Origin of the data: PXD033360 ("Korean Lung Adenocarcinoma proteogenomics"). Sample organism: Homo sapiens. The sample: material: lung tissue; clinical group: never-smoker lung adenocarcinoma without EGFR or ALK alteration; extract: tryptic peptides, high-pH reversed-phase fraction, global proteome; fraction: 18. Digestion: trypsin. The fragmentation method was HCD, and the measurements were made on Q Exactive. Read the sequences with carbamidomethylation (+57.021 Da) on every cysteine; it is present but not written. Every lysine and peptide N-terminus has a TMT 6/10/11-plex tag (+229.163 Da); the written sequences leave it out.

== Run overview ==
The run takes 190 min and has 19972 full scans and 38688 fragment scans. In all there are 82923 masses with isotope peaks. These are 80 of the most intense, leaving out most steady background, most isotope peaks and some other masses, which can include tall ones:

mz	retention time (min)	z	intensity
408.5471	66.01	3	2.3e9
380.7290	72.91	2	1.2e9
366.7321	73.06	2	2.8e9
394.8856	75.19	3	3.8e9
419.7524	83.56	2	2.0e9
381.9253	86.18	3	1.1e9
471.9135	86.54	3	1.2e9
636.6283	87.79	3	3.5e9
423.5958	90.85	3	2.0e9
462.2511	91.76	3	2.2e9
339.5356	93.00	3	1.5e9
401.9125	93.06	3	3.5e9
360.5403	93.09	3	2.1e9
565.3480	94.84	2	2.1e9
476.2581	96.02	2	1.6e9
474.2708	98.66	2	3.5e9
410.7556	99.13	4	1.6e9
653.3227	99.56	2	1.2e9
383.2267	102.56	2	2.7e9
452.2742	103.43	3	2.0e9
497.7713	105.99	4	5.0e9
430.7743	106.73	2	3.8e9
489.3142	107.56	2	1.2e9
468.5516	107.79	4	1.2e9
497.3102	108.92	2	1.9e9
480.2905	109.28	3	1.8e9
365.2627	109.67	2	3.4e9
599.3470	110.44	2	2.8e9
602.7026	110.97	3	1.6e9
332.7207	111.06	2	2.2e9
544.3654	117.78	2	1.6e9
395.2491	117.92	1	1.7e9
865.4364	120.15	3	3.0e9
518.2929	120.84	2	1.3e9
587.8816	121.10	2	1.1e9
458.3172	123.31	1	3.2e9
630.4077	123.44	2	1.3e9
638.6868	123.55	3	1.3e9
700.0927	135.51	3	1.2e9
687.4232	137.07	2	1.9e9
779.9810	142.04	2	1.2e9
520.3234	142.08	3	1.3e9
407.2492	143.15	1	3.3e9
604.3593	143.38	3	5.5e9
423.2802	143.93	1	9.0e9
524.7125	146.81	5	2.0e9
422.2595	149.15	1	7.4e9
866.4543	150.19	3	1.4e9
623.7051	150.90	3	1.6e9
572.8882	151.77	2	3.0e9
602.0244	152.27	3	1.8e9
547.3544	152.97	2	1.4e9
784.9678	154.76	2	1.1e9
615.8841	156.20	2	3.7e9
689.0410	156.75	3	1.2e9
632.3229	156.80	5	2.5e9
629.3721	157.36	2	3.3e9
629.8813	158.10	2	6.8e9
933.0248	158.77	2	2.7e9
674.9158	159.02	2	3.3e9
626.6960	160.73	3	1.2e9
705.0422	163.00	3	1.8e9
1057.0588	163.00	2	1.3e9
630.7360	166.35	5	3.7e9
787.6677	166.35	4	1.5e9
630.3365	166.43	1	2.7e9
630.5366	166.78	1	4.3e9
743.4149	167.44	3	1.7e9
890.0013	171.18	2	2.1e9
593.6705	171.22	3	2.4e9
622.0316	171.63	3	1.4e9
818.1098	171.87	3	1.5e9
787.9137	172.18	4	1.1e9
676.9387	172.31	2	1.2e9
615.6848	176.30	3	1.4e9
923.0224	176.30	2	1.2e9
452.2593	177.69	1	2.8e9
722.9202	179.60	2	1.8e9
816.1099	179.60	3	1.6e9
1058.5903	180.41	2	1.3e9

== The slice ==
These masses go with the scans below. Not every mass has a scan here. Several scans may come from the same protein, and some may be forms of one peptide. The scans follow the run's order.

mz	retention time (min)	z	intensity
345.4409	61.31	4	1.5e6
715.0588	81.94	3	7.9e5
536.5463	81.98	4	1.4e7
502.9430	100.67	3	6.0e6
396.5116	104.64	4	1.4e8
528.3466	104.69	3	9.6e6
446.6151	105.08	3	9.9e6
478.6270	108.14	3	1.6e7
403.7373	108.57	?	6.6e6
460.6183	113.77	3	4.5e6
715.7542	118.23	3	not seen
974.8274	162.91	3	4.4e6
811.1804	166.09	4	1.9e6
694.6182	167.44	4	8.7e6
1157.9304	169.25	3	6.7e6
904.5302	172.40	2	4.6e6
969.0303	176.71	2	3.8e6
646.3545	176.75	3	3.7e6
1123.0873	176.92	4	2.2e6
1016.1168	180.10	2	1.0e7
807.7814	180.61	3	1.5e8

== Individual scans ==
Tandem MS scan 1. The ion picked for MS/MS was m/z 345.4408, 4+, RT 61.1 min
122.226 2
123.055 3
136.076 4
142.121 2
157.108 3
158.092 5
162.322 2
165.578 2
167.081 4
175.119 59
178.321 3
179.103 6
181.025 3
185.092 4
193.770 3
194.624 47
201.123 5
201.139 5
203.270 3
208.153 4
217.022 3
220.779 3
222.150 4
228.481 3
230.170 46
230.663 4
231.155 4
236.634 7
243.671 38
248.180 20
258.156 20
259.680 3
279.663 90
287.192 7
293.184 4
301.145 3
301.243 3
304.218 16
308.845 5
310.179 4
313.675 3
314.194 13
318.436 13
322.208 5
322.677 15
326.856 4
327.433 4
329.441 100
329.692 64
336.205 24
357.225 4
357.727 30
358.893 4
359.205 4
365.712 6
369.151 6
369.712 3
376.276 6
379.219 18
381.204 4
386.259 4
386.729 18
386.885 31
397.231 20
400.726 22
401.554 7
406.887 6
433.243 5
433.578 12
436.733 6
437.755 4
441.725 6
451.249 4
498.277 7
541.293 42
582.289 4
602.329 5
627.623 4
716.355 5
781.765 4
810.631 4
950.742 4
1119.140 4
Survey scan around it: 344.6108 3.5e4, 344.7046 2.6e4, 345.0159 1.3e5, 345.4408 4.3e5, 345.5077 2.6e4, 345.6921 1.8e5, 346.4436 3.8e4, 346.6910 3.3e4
Proposed sequence: GRDLETM(ox)RR (confidence 0.80)
From: Importin subunit alpha-3 (KPNA4, O00629), if the peptide is right
Ion assignments:
175.119: y(1)
193.770: y(4)^3
287.192: b(1)
222.150: b(2)^2
279.663: b(3)^2
336.205: b(4)^2
400.726: b(5)^2
451.249: b(6)^2
157.108: y(1)-H2O
158.092: y(1)-NH3
314.194: y(2)-NH3
541.293: b(3)-NH3
329.441: precursor-CH4SO^4
230.170: intact tag
329.692: precursor-CH4SO^4+i

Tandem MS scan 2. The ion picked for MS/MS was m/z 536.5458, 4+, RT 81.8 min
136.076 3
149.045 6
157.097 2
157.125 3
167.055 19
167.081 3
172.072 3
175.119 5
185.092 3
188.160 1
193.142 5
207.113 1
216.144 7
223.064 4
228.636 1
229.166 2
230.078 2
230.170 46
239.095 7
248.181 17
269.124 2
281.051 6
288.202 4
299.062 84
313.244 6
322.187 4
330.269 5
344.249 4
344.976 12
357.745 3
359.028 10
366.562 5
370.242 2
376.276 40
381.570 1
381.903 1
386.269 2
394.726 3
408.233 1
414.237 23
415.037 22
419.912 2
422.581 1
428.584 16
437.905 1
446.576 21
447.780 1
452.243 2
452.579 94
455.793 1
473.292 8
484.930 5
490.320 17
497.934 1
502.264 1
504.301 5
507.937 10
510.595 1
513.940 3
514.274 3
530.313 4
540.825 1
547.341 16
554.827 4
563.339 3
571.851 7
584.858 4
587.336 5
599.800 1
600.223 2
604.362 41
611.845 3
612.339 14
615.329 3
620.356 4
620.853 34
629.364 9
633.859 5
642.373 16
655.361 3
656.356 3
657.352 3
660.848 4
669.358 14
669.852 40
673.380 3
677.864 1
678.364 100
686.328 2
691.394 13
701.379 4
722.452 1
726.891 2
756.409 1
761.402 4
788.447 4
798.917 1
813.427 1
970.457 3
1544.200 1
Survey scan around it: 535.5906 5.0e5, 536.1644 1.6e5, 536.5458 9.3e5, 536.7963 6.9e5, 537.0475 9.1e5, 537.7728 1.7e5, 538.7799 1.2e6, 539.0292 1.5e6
Proposed sequence: RITRPGNTDDPSGGNK (confidence 0.99)
From: Heterogeneous nuclear ribonucleoprotein L-like (HNRNPLL, Q8WVV9)
Ion assignments:
376.276: y(1)
490.320: y(2)
547.341: y(3)
604.362: y(4)
691.394: y(5)
788.447: y(6)
394.726: y(6)^2
452.243: y(7)^2
386.269: b(1)
455.793: b(6)^2
563.339: b(8)^2
620.853: b(9)^2
414.237: b(9)^3
678.364: b(10)^2
452.579: b(10)^3
726.891: b(11)^2
484.930: b(11)^3
513.940: b(12)^3
798.917: b(13)^2
473.292: y(2)-NH3
530.313: y(3)-NH3
587.336: y(4)-NH3
673.380: y(5)-H2O
370.242: b(4)-NH3^2
504.301: b(7)-NH3^2
554.827: b(8)-NH3^2
611.845: b(9)-H2O^2
612.339: b(9)-NH3^2
669.358: b(10)-H2O^2
669.852: b(10)-NH3^2
761.402: b(12)-H2O^2
157.097: PS-CO internal
167.081: PS-H2O internal
172.072: GN internal
185.092: PS internal
269.124: PGN internal
600.223: PGNTDD internal
230.170: intact tag
514.274: b(12)^3+i

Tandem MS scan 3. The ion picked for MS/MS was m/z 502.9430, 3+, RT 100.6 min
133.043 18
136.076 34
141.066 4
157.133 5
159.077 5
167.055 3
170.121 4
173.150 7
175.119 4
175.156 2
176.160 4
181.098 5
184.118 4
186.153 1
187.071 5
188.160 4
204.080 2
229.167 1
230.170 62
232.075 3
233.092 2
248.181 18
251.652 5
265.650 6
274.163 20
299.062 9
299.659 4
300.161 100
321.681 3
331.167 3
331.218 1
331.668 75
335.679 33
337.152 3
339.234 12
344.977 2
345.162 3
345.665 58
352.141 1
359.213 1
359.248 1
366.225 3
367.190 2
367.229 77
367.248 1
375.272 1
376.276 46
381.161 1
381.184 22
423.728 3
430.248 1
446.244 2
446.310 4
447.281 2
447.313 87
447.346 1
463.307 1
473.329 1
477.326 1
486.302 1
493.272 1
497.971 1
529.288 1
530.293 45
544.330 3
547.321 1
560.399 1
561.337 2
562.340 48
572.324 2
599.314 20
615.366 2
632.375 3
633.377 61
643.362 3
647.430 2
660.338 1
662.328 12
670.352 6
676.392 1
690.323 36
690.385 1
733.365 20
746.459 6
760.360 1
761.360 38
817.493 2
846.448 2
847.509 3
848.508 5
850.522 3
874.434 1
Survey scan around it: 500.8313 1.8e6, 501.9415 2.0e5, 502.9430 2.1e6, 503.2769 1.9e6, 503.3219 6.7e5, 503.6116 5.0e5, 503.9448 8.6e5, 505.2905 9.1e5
Proposed sequence: HYCAIADAK (confidence 0.99)
From: 1-phosphatidylinositol 4,5-bisphosphate phosphodiesterase gamma-2 (PLCG2, P16885)
Ion assignments:
376.276: y(1)
447.313: y(2)
562.340: y(3)
633.377: y(4)
746.459: y(5)
817.493: y(6)
367.229: b(1)
184.118: b(1)^2
530.293: b(2)
265.650: b(2)^2
690.323: b(3)
345.665: b(3)^2
761.360: b(4)
381.184: b(4)^2
359.248: y(1)-NH3
544.330: y(3)-H2O
615.366: y(4)-H2O
339.234: a(1)
662.328: a(3)
733.365: a(4)
159.077: AD-CO internal
187.071: AD internal
204.080: CA-CO internal
232.075: CA internal
133.043: imm C(cam)
136.076: imm Y
230.170: intact tag

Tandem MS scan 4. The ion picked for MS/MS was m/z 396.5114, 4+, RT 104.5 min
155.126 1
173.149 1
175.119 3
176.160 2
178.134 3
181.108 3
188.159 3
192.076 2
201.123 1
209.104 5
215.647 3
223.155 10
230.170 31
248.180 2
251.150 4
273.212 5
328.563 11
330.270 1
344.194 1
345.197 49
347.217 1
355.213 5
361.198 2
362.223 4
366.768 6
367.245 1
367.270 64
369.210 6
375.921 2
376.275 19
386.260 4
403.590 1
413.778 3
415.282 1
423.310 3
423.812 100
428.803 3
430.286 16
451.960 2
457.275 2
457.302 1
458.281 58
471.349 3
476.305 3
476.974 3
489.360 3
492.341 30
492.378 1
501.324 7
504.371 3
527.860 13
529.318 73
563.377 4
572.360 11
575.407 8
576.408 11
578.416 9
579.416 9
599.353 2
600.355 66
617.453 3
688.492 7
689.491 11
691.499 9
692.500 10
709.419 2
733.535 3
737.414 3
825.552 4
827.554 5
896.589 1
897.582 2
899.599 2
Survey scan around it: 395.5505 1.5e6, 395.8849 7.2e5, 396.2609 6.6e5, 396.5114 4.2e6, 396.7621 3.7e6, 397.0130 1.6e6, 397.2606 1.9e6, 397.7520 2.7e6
Proposed sequence: DIAAHIKK (confidence 0.99)
From: Dynein light chain 1, cytoplasmic (DYNLL1, P63167)
Ion assignments:
376.275: y(1)
733.535: y(2)
367.270: y(2)^2
423.812: y(3)^2
492.341: y(4)^2
328.563: y(4)^3
527.860: y(5)^2
563.377: y(6)^2
375.921: y(6)^3
345.197: b(1)
458.281: b(2)
529.318: b(3)
600.355: b(4)
737.414: b(5)
369.210: b(5)^2
430.286: a(2)
501.324: a(3)
572.360: a(4)
709.419: a(5)
181.108: AH-CO internal
209.104: AH internal
223.155: HI-CO internal
251.150: HI internal
471.349: IK internal
230.170: intact tag

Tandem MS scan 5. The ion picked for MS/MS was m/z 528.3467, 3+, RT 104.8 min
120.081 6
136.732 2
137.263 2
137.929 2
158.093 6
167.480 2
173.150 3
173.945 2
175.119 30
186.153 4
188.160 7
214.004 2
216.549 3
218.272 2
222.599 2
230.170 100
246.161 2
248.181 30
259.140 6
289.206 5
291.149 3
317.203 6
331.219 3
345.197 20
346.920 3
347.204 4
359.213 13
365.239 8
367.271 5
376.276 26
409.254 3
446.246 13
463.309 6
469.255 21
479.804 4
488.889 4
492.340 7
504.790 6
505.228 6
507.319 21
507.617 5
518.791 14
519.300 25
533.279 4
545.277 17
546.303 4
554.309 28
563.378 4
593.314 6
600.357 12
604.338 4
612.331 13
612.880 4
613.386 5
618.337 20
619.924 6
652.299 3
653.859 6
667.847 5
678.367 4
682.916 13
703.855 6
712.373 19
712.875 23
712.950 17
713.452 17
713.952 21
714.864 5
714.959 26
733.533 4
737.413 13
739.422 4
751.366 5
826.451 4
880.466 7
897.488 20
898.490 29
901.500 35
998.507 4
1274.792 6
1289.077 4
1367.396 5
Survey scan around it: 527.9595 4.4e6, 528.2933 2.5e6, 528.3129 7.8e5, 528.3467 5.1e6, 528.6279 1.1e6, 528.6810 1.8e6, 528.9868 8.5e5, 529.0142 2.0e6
Same neutral mass as scan 4, at another charge and at about the same time. Recurring here: that scan's b(1), b(4), b(5), y(1), y(2), y(2)^2, y(4)^2 and y(6)^2.
Proposed sequence: DIAAHIKK (confidence 0.90)
From: Dynein light chain 1, cytoplasmic (DYNLL1, P63167)
Ion assignments:
376.276: y(1)
733.533: y(2)
367.271: y(2)^2
492.340: y(4)^2
563.378: y(6)^2
619.924: y(7)^2
345.197: b(1)
600.357: b(4)
737.413: b(5)
317.203: a(1)
230.170: intact tag

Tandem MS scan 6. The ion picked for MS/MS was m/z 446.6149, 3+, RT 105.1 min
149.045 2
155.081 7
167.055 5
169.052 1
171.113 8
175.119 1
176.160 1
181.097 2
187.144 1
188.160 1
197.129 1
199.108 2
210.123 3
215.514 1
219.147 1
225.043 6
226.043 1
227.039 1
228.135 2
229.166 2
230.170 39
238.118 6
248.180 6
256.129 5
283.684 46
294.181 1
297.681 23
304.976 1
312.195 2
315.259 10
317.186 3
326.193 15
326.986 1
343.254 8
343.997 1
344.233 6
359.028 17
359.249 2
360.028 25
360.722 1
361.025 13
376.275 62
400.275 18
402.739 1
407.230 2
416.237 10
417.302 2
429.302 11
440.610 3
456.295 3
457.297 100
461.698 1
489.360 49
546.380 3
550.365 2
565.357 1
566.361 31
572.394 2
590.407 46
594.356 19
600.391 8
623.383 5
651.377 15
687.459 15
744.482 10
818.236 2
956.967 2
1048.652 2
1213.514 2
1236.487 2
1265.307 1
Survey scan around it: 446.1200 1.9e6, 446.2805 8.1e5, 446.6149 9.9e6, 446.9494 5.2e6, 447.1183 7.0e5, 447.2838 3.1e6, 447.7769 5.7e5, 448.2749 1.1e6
Proposed sequence: IGGHGPTLK (confidence 0.99)
From: Thioredoxin reductase 1, cytoplasmic (TXNRD1, Q16881)
Ion assignments:
376.275: y(1)
489.360: y(2)
590.407: y(3)
687.459: y(4)
344.233: y(4)^2
744.482: y(5)
343.254: b(1)
400.275: b(2)
457.297: b(3)
594.356: b(4)
297.681: b(4)^2
651.377: b(5)
326.193: b(5)^2
359.249: y(1)-NH3
572.394: y(3)-H2O
317.186: b(5)-H2O^2
416.237: b(7)-H2O^2
315.259: a(1)
429.302: a(3)
566.361: a(4)
623.383: a(5)
440.610: precursor-H2O^3
155.081: GP internal
171.113: PT-CO internal
181.097: PT-H2O internal
199.108: PT internal
238.118: GPT-H2O internal
256.129: GPT internal
230.170: intact tag

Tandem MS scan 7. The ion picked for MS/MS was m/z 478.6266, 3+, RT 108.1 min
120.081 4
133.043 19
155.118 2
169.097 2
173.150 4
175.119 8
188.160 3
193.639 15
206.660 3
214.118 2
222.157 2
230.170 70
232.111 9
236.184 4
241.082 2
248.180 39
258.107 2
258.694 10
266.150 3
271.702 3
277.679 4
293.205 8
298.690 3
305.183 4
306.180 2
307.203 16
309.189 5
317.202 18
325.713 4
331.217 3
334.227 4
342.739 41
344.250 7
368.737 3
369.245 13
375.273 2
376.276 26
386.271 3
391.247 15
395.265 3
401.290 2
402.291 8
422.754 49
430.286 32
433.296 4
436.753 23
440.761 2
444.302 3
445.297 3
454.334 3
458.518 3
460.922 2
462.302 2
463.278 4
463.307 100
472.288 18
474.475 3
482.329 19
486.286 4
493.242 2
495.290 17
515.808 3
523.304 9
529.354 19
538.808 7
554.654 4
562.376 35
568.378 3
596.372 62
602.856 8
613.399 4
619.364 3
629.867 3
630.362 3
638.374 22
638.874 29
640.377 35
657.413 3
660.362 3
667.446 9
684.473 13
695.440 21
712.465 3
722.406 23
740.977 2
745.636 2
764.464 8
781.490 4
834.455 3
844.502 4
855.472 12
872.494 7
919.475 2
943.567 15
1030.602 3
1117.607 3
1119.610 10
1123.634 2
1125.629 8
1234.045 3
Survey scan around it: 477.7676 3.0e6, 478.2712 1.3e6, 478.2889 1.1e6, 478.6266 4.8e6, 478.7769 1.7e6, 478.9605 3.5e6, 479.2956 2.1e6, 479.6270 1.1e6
Proposed sequence: RLNVCVSK (confidence 0.99)
From: Heterogeneous nuclear ribonucleoprotein L-like (HNRNPLL, Q8WVV9)
Ion assignments:
376.276: y(1)
463.307: y(2)
562.376: y(3)
722.406: y(4)
386.271: b(1)
193.639: b(1)^2
613.399: b(3)
307.203: b(3)^2
712.465: b(4)
872.494: b(5)
436.753: b(5)^2
486.286: b(6)^2
445.297: y(2)-H2O
482.329: b(2)-NH3
596.372: b(3)-NH3
298.690: b(3)-NH3^2
695.440: b(4)-NH3
855.472: b(5)-NH3
684.473: a(4)
844.502: a(5)
133.043: imm C(cam)
230.170: intact tag

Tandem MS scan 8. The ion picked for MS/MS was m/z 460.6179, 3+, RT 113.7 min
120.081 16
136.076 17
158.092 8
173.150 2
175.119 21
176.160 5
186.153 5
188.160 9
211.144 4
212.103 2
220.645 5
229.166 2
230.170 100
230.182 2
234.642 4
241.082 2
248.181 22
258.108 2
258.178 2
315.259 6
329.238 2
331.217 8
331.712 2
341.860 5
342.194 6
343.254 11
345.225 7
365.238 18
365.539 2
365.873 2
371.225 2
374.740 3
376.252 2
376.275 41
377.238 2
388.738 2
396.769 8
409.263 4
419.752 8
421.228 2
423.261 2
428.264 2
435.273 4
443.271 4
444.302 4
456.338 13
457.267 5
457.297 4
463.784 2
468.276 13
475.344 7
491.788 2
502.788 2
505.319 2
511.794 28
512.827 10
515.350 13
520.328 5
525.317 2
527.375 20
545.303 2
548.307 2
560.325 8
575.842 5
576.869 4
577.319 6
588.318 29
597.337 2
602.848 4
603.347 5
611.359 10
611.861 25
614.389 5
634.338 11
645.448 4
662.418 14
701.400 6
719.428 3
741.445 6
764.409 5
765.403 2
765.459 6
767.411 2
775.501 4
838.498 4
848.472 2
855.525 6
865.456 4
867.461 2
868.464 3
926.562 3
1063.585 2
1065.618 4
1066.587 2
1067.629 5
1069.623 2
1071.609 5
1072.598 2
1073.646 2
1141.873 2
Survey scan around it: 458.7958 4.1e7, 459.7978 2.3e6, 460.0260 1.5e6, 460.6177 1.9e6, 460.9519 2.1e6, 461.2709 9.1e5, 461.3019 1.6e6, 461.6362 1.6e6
Proposed sequence: TQELFRK (confidence 0.95)
From: Eukaryotic translation initiation factor 4 gamma 3 (EIF4G3, O43432)
Ion assignments:
376.275: y(1)
396.769: y(4)^2
525.317: y(6)^2
331.217: b(1)
588.318: b(3)
701.400: b(4)
848.472: b(5)
502.788: b(6)^2
515.350: y(2)-NH3
258.178: y(2)-NH3^2
662.418: y(3)-NH3
331.712: y(3)-NH3^2
775.501: y(4)-NH3
560.325: a(3)
120.081: imm F
230.170: intact tag

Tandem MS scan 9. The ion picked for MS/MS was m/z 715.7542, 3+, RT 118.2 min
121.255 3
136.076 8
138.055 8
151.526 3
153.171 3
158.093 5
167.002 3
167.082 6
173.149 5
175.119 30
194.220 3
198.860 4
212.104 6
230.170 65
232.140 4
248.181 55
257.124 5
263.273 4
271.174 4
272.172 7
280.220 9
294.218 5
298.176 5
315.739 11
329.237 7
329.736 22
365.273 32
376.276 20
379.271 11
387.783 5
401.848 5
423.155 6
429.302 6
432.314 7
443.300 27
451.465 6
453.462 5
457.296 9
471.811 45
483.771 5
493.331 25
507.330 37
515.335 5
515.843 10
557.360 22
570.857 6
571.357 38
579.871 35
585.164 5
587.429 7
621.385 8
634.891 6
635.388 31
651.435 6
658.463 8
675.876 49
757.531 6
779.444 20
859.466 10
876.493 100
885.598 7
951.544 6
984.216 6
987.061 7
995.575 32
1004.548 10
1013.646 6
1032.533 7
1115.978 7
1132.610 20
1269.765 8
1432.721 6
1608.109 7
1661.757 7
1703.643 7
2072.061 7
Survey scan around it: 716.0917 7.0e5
Proposed sequence: KAVQGAQQPSLYQIR (confidence 0.99)
From: Protein flightless-1 homolog (FLII, Q13045)
Ion assignments:
175.119: y(1)
779.444: y(6)
876.493: y(7)
1004.548: y(8)
1132.610: y(9)
587.429: b(1)
294.218: b(1)^2
658.463: b(2)
329.736: b(2)^2
757.531: b(3)
379.271: b(3)^2
885.598: b(4)
443.300: b(4)^2
471.811: b(5)^2
1013.646: b(6)
507.330: b(6)^2
571.357: b(7)^2
1269.765: b(8)
635.388: b(8)^2
158.093: y(1)-NH3
271.174: y(2)-NH3
859.466: y(7)-NH3
257.124: QQ internal
298.176: PSL internal
136.076: imm Y
230.170: intact tag

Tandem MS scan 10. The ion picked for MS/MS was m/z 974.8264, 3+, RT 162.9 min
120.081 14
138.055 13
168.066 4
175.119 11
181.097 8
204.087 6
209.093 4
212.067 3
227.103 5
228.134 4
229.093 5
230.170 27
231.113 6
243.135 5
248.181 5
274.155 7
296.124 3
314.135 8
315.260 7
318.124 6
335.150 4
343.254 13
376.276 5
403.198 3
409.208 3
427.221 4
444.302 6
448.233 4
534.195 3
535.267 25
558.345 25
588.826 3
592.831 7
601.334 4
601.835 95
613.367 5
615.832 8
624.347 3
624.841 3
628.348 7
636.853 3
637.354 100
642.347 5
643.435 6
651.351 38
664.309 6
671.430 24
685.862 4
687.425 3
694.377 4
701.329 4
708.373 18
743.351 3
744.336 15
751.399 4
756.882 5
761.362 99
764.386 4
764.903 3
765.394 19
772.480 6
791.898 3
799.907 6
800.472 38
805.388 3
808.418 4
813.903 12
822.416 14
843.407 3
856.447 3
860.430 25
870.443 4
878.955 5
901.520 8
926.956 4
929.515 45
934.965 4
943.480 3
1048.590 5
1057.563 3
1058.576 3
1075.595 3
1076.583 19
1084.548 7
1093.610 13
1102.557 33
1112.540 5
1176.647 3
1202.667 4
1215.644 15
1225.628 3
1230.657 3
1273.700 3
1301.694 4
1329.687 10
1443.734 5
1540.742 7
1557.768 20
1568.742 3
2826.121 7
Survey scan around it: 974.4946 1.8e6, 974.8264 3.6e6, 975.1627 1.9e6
Proposed sequence: LTNLEEFM(ox)AANNNLELVPESLCR (confidence 0.99)
From: Protein flightless-1 homolog (FLII, Q13045)
Ion assignments:
175.119: y(1)
335.150: y(2)
448.233: y(3)
535.267: y(4)
664.309: y(5)
761.362: y(6)
860.430: y(7)
1102.557: y(9)
1215.644: y(10)
1329.687: y(11)
1443.734: y(12)
1557.768: y(13)
343.254: b(1)
444.302: b(2)
558.345: b(3)
671.430: b(4)
800.472: b(5)
929.515: b(6)
1076.583: b(7)
318.124: y(2)-NH3
743.351: y(6)-H2O
744.336: y(6)-NH3
843.407: y(7)-NH3
1084.548: y(9)-H2O
1540.742: y(13)-NH3
1058.576: b(7)-H2O
1230.657: b(9)-CH4SO
1301.694: b(10)-CH4SO
315.260: a(1)
643.435: a(4)
772.480: a(5)
901.520: a(6)
1048.590: a(7)
209.093: PE-H2O internal
227.103: PE internal
228.134: NL internal
229.093: NN internal
243.135: LE internal
296.124: PES-H2O internal
314.135: PES internal
427.221: PESL internal
120.081: imm F
230.170: intact tag

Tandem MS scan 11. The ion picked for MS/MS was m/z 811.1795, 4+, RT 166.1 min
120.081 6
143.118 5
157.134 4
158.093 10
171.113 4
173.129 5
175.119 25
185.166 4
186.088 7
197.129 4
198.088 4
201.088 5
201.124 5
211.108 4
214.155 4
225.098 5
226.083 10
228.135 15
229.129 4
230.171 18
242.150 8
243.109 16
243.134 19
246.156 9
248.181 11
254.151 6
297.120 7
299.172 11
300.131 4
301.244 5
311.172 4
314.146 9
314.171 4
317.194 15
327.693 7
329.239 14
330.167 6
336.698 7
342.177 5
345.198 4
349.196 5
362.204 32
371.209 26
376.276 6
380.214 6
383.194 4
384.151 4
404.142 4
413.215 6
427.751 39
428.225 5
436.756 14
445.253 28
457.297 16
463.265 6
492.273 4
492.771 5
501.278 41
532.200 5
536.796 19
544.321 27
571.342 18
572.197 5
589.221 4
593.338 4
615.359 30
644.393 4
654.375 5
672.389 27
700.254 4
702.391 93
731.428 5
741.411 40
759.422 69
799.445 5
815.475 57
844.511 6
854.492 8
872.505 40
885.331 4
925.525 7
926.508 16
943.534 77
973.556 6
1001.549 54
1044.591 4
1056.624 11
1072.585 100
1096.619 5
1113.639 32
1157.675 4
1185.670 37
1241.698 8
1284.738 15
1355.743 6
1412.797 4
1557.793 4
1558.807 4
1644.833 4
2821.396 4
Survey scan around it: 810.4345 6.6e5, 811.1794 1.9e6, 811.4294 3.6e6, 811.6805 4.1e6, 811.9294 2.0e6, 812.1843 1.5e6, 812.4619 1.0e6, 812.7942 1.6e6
Proposed sequence: VQNTSLEAIVQNASSDNQGIQLSAVQAAR (confidence 0.99)
From: Importin subunit alpha-3 (KPNA4, O00629)
Ion assignments:
175.119: y(1)
246.156: y(2)
317.194: y(3)
445.253: y(4)
544.321: y(5)
615.359: y(6)
702.391: y(7)
815.475: y(8)
943.534: y(9)
1056.624: y(10)
1113.639: y(11)
1241.698: y(12)
1355.743: y(13)
1557.793: y(15)
1644.833: y(16)
329.239: b(1)
457.297: b(2)
571.342: b(3)
672.389: b(4)
759.422: b(5)
872.505: b(6)
1001.549: b(7)
1072.585: b(8)
1185.670: b(9)
1284.738: b(10)
1412.797: b(11)
158.093: y(1)-NH3
229.129: y(2)-NH3
428.225: y(4)-NH3
925.525: y(9)-H2O
926.508: y(9)-NH3
463.265: y(9)-H2O^2
1096.619: y(11)-NH3
654.375: b(4)-H2O
741.411: b(5)-H2O
854.492: b(6)-H2O
301.244: a(1)
644.393: a(4)
731.428: a(5)
844.511: a(6)
973.556: a(7)
1044.591: a(8)
1157.675: a(9)
143.118: GI-CO internal
171.113: GI internal
173.129: SL-CO internal
186.088: NA internal
201.088: EA internal
201.124: SL internal
214.155: IQ-CO internal
228.135: VQ internal
242.150: IQ internal
243.109: QN internal
243.134: LE internal
299.172: QGI internal
300.131: NQG internal
314.146: QNA internal
314.171: LEA internal
330.167: SLE internal
342.177: VQN internal
404.142: SSDN internal
413.215: VQNA internal
230.171: intact tag
1558.807: y(15)+i

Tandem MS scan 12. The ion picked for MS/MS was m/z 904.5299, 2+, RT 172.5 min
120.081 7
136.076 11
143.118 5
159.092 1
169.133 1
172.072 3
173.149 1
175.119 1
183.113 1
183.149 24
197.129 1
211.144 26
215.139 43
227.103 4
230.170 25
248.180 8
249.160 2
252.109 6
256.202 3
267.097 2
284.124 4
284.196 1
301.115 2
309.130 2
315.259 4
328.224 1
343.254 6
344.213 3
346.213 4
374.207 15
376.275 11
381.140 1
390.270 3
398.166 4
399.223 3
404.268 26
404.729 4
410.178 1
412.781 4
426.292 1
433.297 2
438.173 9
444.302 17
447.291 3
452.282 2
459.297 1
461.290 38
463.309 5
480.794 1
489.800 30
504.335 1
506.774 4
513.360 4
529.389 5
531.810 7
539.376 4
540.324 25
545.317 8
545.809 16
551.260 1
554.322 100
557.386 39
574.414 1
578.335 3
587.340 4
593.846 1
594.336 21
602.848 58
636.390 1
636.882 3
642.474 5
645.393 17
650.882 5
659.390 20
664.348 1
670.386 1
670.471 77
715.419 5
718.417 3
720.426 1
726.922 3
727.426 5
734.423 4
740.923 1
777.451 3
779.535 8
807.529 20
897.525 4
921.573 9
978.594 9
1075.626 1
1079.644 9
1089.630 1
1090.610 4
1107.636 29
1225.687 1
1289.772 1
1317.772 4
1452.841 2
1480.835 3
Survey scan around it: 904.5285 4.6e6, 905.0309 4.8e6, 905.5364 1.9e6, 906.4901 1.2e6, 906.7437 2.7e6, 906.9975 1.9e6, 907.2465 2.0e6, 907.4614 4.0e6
Proposed sequence: LTLLHNGEPLYIPV (confidence 0.99)
From: Rab3 GTPase-activating protein catalytic subunit (RAB3GAP1, Q15042)
Ion assignments:
215.139: y(2)
328.224: y(3)
343.254: b(1)
444.302: b(2)
557.386: b(3)
670.471: b(4)
807.529: b(5)
921.573: b(6)
978.594: b(7)
489.800: b(7)^2
1107.636: b(8)
554.322: b(8)^2
602.848: b(9)^2
1317.772: b(10)
659.390: b(10)^2
1480.835: b(11)
740.923: b(11)^2
197.129: y(2)-H2O
426.292: b(2)-H2O
539.376: b(3)-H2O
480.794: b(7)-H2O^2
1089.630: b(8)-H2O
1090.610: b(8)-NH3
545.317: b(8)-H2O^2
545.809: b(8)-NH3^2
593.846: b(9)-H2O^2
594.336: b(9)-NH3^2
650.882: b(10)-NH3^2
315.259: a(1)
529.389: a(3)
642.474: a(4)
779.535: a(5)
1079.644: a(8)
1289.772: a(10)
1452.841: a(11)
172.072: NG internal
183.149: PL-CO internal
211.144: PL internal
227.103: EP internal
252.109: HN internal
284.124: GEP internal
301.115: NGE internal
309.130: HNG internal
374.207: PLY internal
398.166: NGEP internal
438.173: HNGE internal
136.076: imm Y
230.170: intact tag

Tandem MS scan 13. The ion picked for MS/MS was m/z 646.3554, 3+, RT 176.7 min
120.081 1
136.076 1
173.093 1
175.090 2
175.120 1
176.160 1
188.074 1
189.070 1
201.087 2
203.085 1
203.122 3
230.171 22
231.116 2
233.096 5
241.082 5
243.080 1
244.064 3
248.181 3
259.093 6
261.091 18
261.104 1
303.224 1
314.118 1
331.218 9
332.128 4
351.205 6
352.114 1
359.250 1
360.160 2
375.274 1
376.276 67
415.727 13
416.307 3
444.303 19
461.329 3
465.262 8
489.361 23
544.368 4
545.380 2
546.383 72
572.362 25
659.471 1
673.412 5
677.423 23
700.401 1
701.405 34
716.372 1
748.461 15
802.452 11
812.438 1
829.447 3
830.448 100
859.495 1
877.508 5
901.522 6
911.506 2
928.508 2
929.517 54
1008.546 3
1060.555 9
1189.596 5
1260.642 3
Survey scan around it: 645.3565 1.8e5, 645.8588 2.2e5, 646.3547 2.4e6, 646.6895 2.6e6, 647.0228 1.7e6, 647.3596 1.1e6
Proposed sequence: TLQEEVMEAMGIK (confidence 0.99)
From: Large ribosomal subunit protein uL24m (MRPL24, Q96A35)
Ion assignments:
376.276: y(1)
489.361: y(2)
546.383: y(3)
677.423: y(4)
748.461: y(5)
877.508: y(6)
1008.546: y(7)
331.218: b(1)
444.303: b(2)
572.362: b(3)
701.405: b(4)
830.448: b(5)
929.517: b(6)
1060.555: b(7)
1189.596: b(8)
1260.642: b(9)
359.250: y(1)-NH3
859.495: y(6)-H2O
812.438: b(5)-H2O
911.506: b(6)-H2O
303.224: a(1)
416.307: a(2)
544.368: a(3)
673.412: a(4)
802.452: a(5)
901.522: a(6)
173.093: EA-CO internal
175.090: AM-CO internal
189.070: MG internal
201.087: EA internal
203.085: AM internal
203.122: VM-CO internal
231.116: VM internal
233.096: ME-CO internal
241.082: EE-H2O internal
243.080: ME-H2O internal
259.093: EE internal
261.091: ME internal
314.118: MEA-H2O internal
332.128: MEA internal
360.160: EVM internal
230.171: intact tag

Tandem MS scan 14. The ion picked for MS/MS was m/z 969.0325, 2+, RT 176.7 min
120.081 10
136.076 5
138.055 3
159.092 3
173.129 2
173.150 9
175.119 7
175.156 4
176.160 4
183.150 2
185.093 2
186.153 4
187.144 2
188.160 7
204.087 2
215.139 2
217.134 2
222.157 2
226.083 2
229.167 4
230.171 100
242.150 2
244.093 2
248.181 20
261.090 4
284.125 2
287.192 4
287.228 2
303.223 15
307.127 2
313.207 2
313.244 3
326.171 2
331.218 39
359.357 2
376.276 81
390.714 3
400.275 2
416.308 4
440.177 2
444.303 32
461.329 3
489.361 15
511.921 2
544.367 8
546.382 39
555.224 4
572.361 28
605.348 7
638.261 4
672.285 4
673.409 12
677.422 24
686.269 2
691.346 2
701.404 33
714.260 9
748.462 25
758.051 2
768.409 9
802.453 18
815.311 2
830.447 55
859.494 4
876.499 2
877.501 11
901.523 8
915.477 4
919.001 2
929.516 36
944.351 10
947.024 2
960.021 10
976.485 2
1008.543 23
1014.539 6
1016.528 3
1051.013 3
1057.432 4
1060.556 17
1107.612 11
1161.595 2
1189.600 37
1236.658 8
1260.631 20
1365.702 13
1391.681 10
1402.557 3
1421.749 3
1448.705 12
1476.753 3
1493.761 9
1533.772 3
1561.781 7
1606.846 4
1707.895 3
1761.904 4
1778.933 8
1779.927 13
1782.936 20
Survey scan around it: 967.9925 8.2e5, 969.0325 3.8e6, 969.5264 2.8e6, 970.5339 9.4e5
The same neutral mass as scan 13, in a different charge state and at about the same time. The peaks in common include scan 13's b(9), y(1), y(2), y(3), y(4), y(5), y(6) and y(7).
Proposed sequence: TLQEEVMEAMGIK (confidence 0.99)
From: Large ribosomal subunit protein uL24m (MRPL24, Q96A35)
Ion assignments:
376.276: y(1)
489.361: y(2)
546.382: y(3)
677.422: y(4)
748.462: y(5)
877.501: y(6)
1008.543: y(7)
1107.612: y(8)
1236.658: y(9)
1365.702: y(10)
1493.761: y(11)
1606.846: y(12)
331.218: b(1)
444.303: b(2)
572.361: b(3)
701.404: b(4)
830.447: b(5)
929.516: b(6)
1060.556: b(7)
1189.600: b(8)
1260.631: b(9)
1391.681: b(10)
1448.705: b(11)
1561.781: b(12)
859.494: y(6)-H2O
303.223: a(1)
416.308: a(2)
544.367: a(3)
673.409: a(4)
802.453: a(5)
901.523: a(6)
960.021: precursor-H2O^2
242.150: LQ internal
261.090: ME internal
230.171: intact tag

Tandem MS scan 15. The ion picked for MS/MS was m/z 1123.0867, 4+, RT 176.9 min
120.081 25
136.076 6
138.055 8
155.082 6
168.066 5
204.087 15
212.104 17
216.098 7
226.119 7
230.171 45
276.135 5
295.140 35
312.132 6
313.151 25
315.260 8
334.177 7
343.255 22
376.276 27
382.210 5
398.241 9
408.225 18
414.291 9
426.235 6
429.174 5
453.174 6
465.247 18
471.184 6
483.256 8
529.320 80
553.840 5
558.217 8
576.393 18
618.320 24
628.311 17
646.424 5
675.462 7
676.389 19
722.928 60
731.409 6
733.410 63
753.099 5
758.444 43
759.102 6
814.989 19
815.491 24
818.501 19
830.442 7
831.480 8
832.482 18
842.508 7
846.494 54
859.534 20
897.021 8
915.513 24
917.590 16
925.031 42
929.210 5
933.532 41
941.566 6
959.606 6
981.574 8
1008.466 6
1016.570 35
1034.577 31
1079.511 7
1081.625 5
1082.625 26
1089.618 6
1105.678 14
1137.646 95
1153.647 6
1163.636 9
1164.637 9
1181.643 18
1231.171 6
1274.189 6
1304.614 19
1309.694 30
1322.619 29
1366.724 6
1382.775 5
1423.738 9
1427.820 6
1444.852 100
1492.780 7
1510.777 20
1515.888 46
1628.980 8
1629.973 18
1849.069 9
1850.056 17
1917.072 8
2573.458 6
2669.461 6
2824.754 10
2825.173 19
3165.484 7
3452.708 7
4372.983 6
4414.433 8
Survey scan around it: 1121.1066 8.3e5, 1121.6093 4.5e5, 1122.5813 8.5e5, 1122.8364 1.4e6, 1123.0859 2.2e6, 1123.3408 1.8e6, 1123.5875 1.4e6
Proposed sequence: LADFGLSTFQGGSQSGTGSGEPGGTLGYLAPELFVNVNRK at M+2 (confidence 0.98)
From: Receptor-interacting serine/threonine-protein kinase 3 (RIPK3, Q9Y572)
Ion assignments:
376.276: y(1)
646.424: y(3)
859.534: y(5)
1105.678: y(7)
1444.852: y(10)
722.928: y(10)^2
1515.888: y(11)
758.444: y(11)^2
1628.980: y(12)
814.989: y(12)^2
1849.069: y(14)
925.031: y(14)^2
981.574: y(15)^2
1137.646: y(19)^2
1274.189: y(22)^2
343.255: b(1)
414.291: b(2)
529.320: b(3)
676.389: b(4)
733.410: b(5)
846.494: b(6)
933.532: b(7)
1034.577: b(8)
1181.643: b(9)
1309.694: b(10)
1366.724: b(11)
1423.738: b(12)
1510.777: b(13)
842.508: y(5)-NH3
941.566: y(6)-NH3
1427.820: y(10)-NH3
915.513: b(7)-H2O
1016.570: b(8)-H2O
1163.636: b(9)-H2O
1492.780: b(13)-H2O
315.260: a(1)
818.501: a(6)
1153.647: a(9)
155.082: PG internal
212.104: PGG internal
216.098: SQ internal
276.135: FQ internal
313.151: PGGT internal
334.177: LGY internal
426.235: PGGTL internal
483.256: PGGTLG internal
120.081: imm F
136.076: imm Y
230.171: intact tag
815.491: y(12)^2+i
1164.637: b(9)-H2O+i
1629.973: y(12)+i

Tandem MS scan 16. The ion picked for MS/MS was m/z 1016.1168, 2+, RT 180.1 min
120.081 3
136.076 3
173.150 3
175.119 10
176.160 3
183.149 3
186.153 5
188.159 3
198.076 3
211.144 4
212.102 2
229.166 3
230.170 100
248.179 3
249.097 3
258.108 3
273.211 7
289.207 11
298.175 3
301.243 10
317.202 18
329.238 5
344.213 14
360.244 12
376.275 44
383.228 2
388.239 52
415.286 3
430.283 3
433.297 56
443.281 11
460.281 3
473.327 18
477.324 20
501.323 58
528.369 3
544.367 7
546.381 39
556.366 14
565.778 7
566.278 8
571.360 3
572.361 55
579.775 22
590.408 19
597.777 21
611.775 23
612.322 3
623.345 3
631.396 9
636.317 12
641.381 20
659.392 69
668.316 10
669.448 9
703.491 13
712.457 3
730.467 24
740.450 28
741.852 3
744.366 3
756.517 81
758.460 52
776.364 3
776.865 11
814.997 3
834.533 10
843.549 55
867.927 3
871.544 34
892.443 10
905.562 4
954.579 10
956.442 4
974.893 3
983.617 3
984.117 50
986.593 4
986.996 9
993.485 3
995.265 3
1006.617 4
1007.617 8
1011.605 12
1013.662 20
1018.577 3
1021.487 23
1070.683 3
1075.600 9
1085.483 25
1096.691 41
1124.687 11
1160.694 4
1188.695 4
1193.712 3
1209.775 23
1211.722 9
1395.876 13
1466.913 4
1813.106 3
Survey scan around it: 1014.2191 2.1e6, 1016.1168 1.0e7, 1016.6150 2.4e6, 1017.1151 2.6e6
Proposed sequence: SALASVIM(ox)GLSPILGK (confidence 0.99)
From: Serine/threonine-protein phosphatase 2A 65 kDa regulatory subunit A alpha isoform (PPP2R1A, P30153)
Ion assignments:
376.275: y(1)
433.297: y(2)
546.381: y(3)
756.517: y(5)
843.549: y(6)
1013.662: y(8)
1160.694: y(9)
317.202: b(1)
388.239: b(2)
501.323: b(3)
572.361: b(4)
659.392: b(5)
758.460: b(6)
871.544: b(7)
1018.577: b(8)
1075.600: b(9)
1188.695: b(10)
415.286: y(2)-H2O
528.369: y(3)-H2O
1096.691: y(9)-CH4SO
1209.775: y(10)-CH4SO
1395.876: y(12)-CH4SO
1466.913: y(13)-CH4SO
641.381: b(5)-H2O
740.450: b(6)-H2O
954.579: b(8)-CH4SO
1011.605: b(9)-CH4SO
1124.687: b(10)-CH4SO
1211.722: b(11)-CH4SO
289.207: a(1)
360.244: a(2)
473.327: a(3)
544.367: a(4)
631.396: a(5)
730.467: a(6)
984.117: precursor-CH4SO^2
183.149: PI-CO internal
211.144: PI internal
298.175: LSP internal
230.170: intact tag

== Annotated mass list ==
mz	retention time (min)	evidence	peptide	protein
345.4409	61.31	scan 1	GRDLETM(ox)RR (uncertain)	KPNA4, if the peptide is right
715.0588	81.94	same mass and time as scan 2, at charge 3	RITRPGNTDDPSGGNK	HNRNPLL
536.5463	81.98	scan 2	RITRPGNTDDPSGGNK	HNRNPLL
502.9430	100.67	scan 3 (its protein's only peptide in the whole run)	HYCAIADAK	PLCG2 (rests on one peptide)
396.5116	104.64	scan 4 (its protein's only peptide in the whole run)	DIAAHIKK	DYNLL1 (rests on one peptide)
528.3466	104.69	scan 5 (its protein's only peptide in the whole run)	DIAAHIKK	DYNLL1 (rests on one peptide)
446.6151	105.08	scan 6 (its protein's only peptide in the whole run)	IGGHGPTLK	TXNRD1 (rests on one peptide)
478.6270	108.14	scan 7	RLNVCVSK	HNRNPLL
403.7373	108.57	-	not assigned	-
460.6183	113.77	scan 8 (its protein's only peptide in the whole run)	TQELFRK	EIF4G3 (rests on one peptide)
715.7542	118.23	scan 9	KAVQGAQQPSLYQIR	FLII
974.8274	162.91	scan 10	LTNLEEFM(ox)AANNNLELVPESLCR	FLII
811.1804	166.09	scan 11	VQNTSLEAIVQNASSDNQGIQLSAVQAAR	KPNA4
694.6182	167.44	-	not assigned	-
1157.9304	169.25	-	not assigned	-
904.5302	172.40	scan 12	LTLLHNGEPLYIPV	RAB3GAP1
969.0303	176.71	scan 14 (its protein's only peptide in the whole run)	TLQEEVMEAMGIK	MRPL24 (rests on one peptide)
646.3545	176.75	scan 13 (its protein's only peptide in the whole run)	TLQEEVMEAMGIK	MRPL24 (rests on one peptide)
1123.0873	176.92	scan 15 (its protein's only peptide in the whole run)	LADFGLSTFQGGSQSGTGSGEPGGTLGYLAPELFVNVNRK at M+2	RIPK3 (rests on one peptide)
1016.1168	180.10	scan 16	SALASVIM(ox)GLSPILGK	PPP2R1A
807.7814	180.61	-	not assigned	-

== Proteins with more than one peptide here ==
- Scans 2 and 7: 2 peptides of Heterogeneous nuclear ribonucleoprotein L-like (HNRNPLL, Q8WVV9). These scans cover residues 152-167 and 401-408 of its 542 residues.
- Scans 9 and 10: 2 peptides of Protein flightless-1 homolog (FLII, Q13045). These scans cover residues 316-338 and 1046-1060 of its 1269 residues.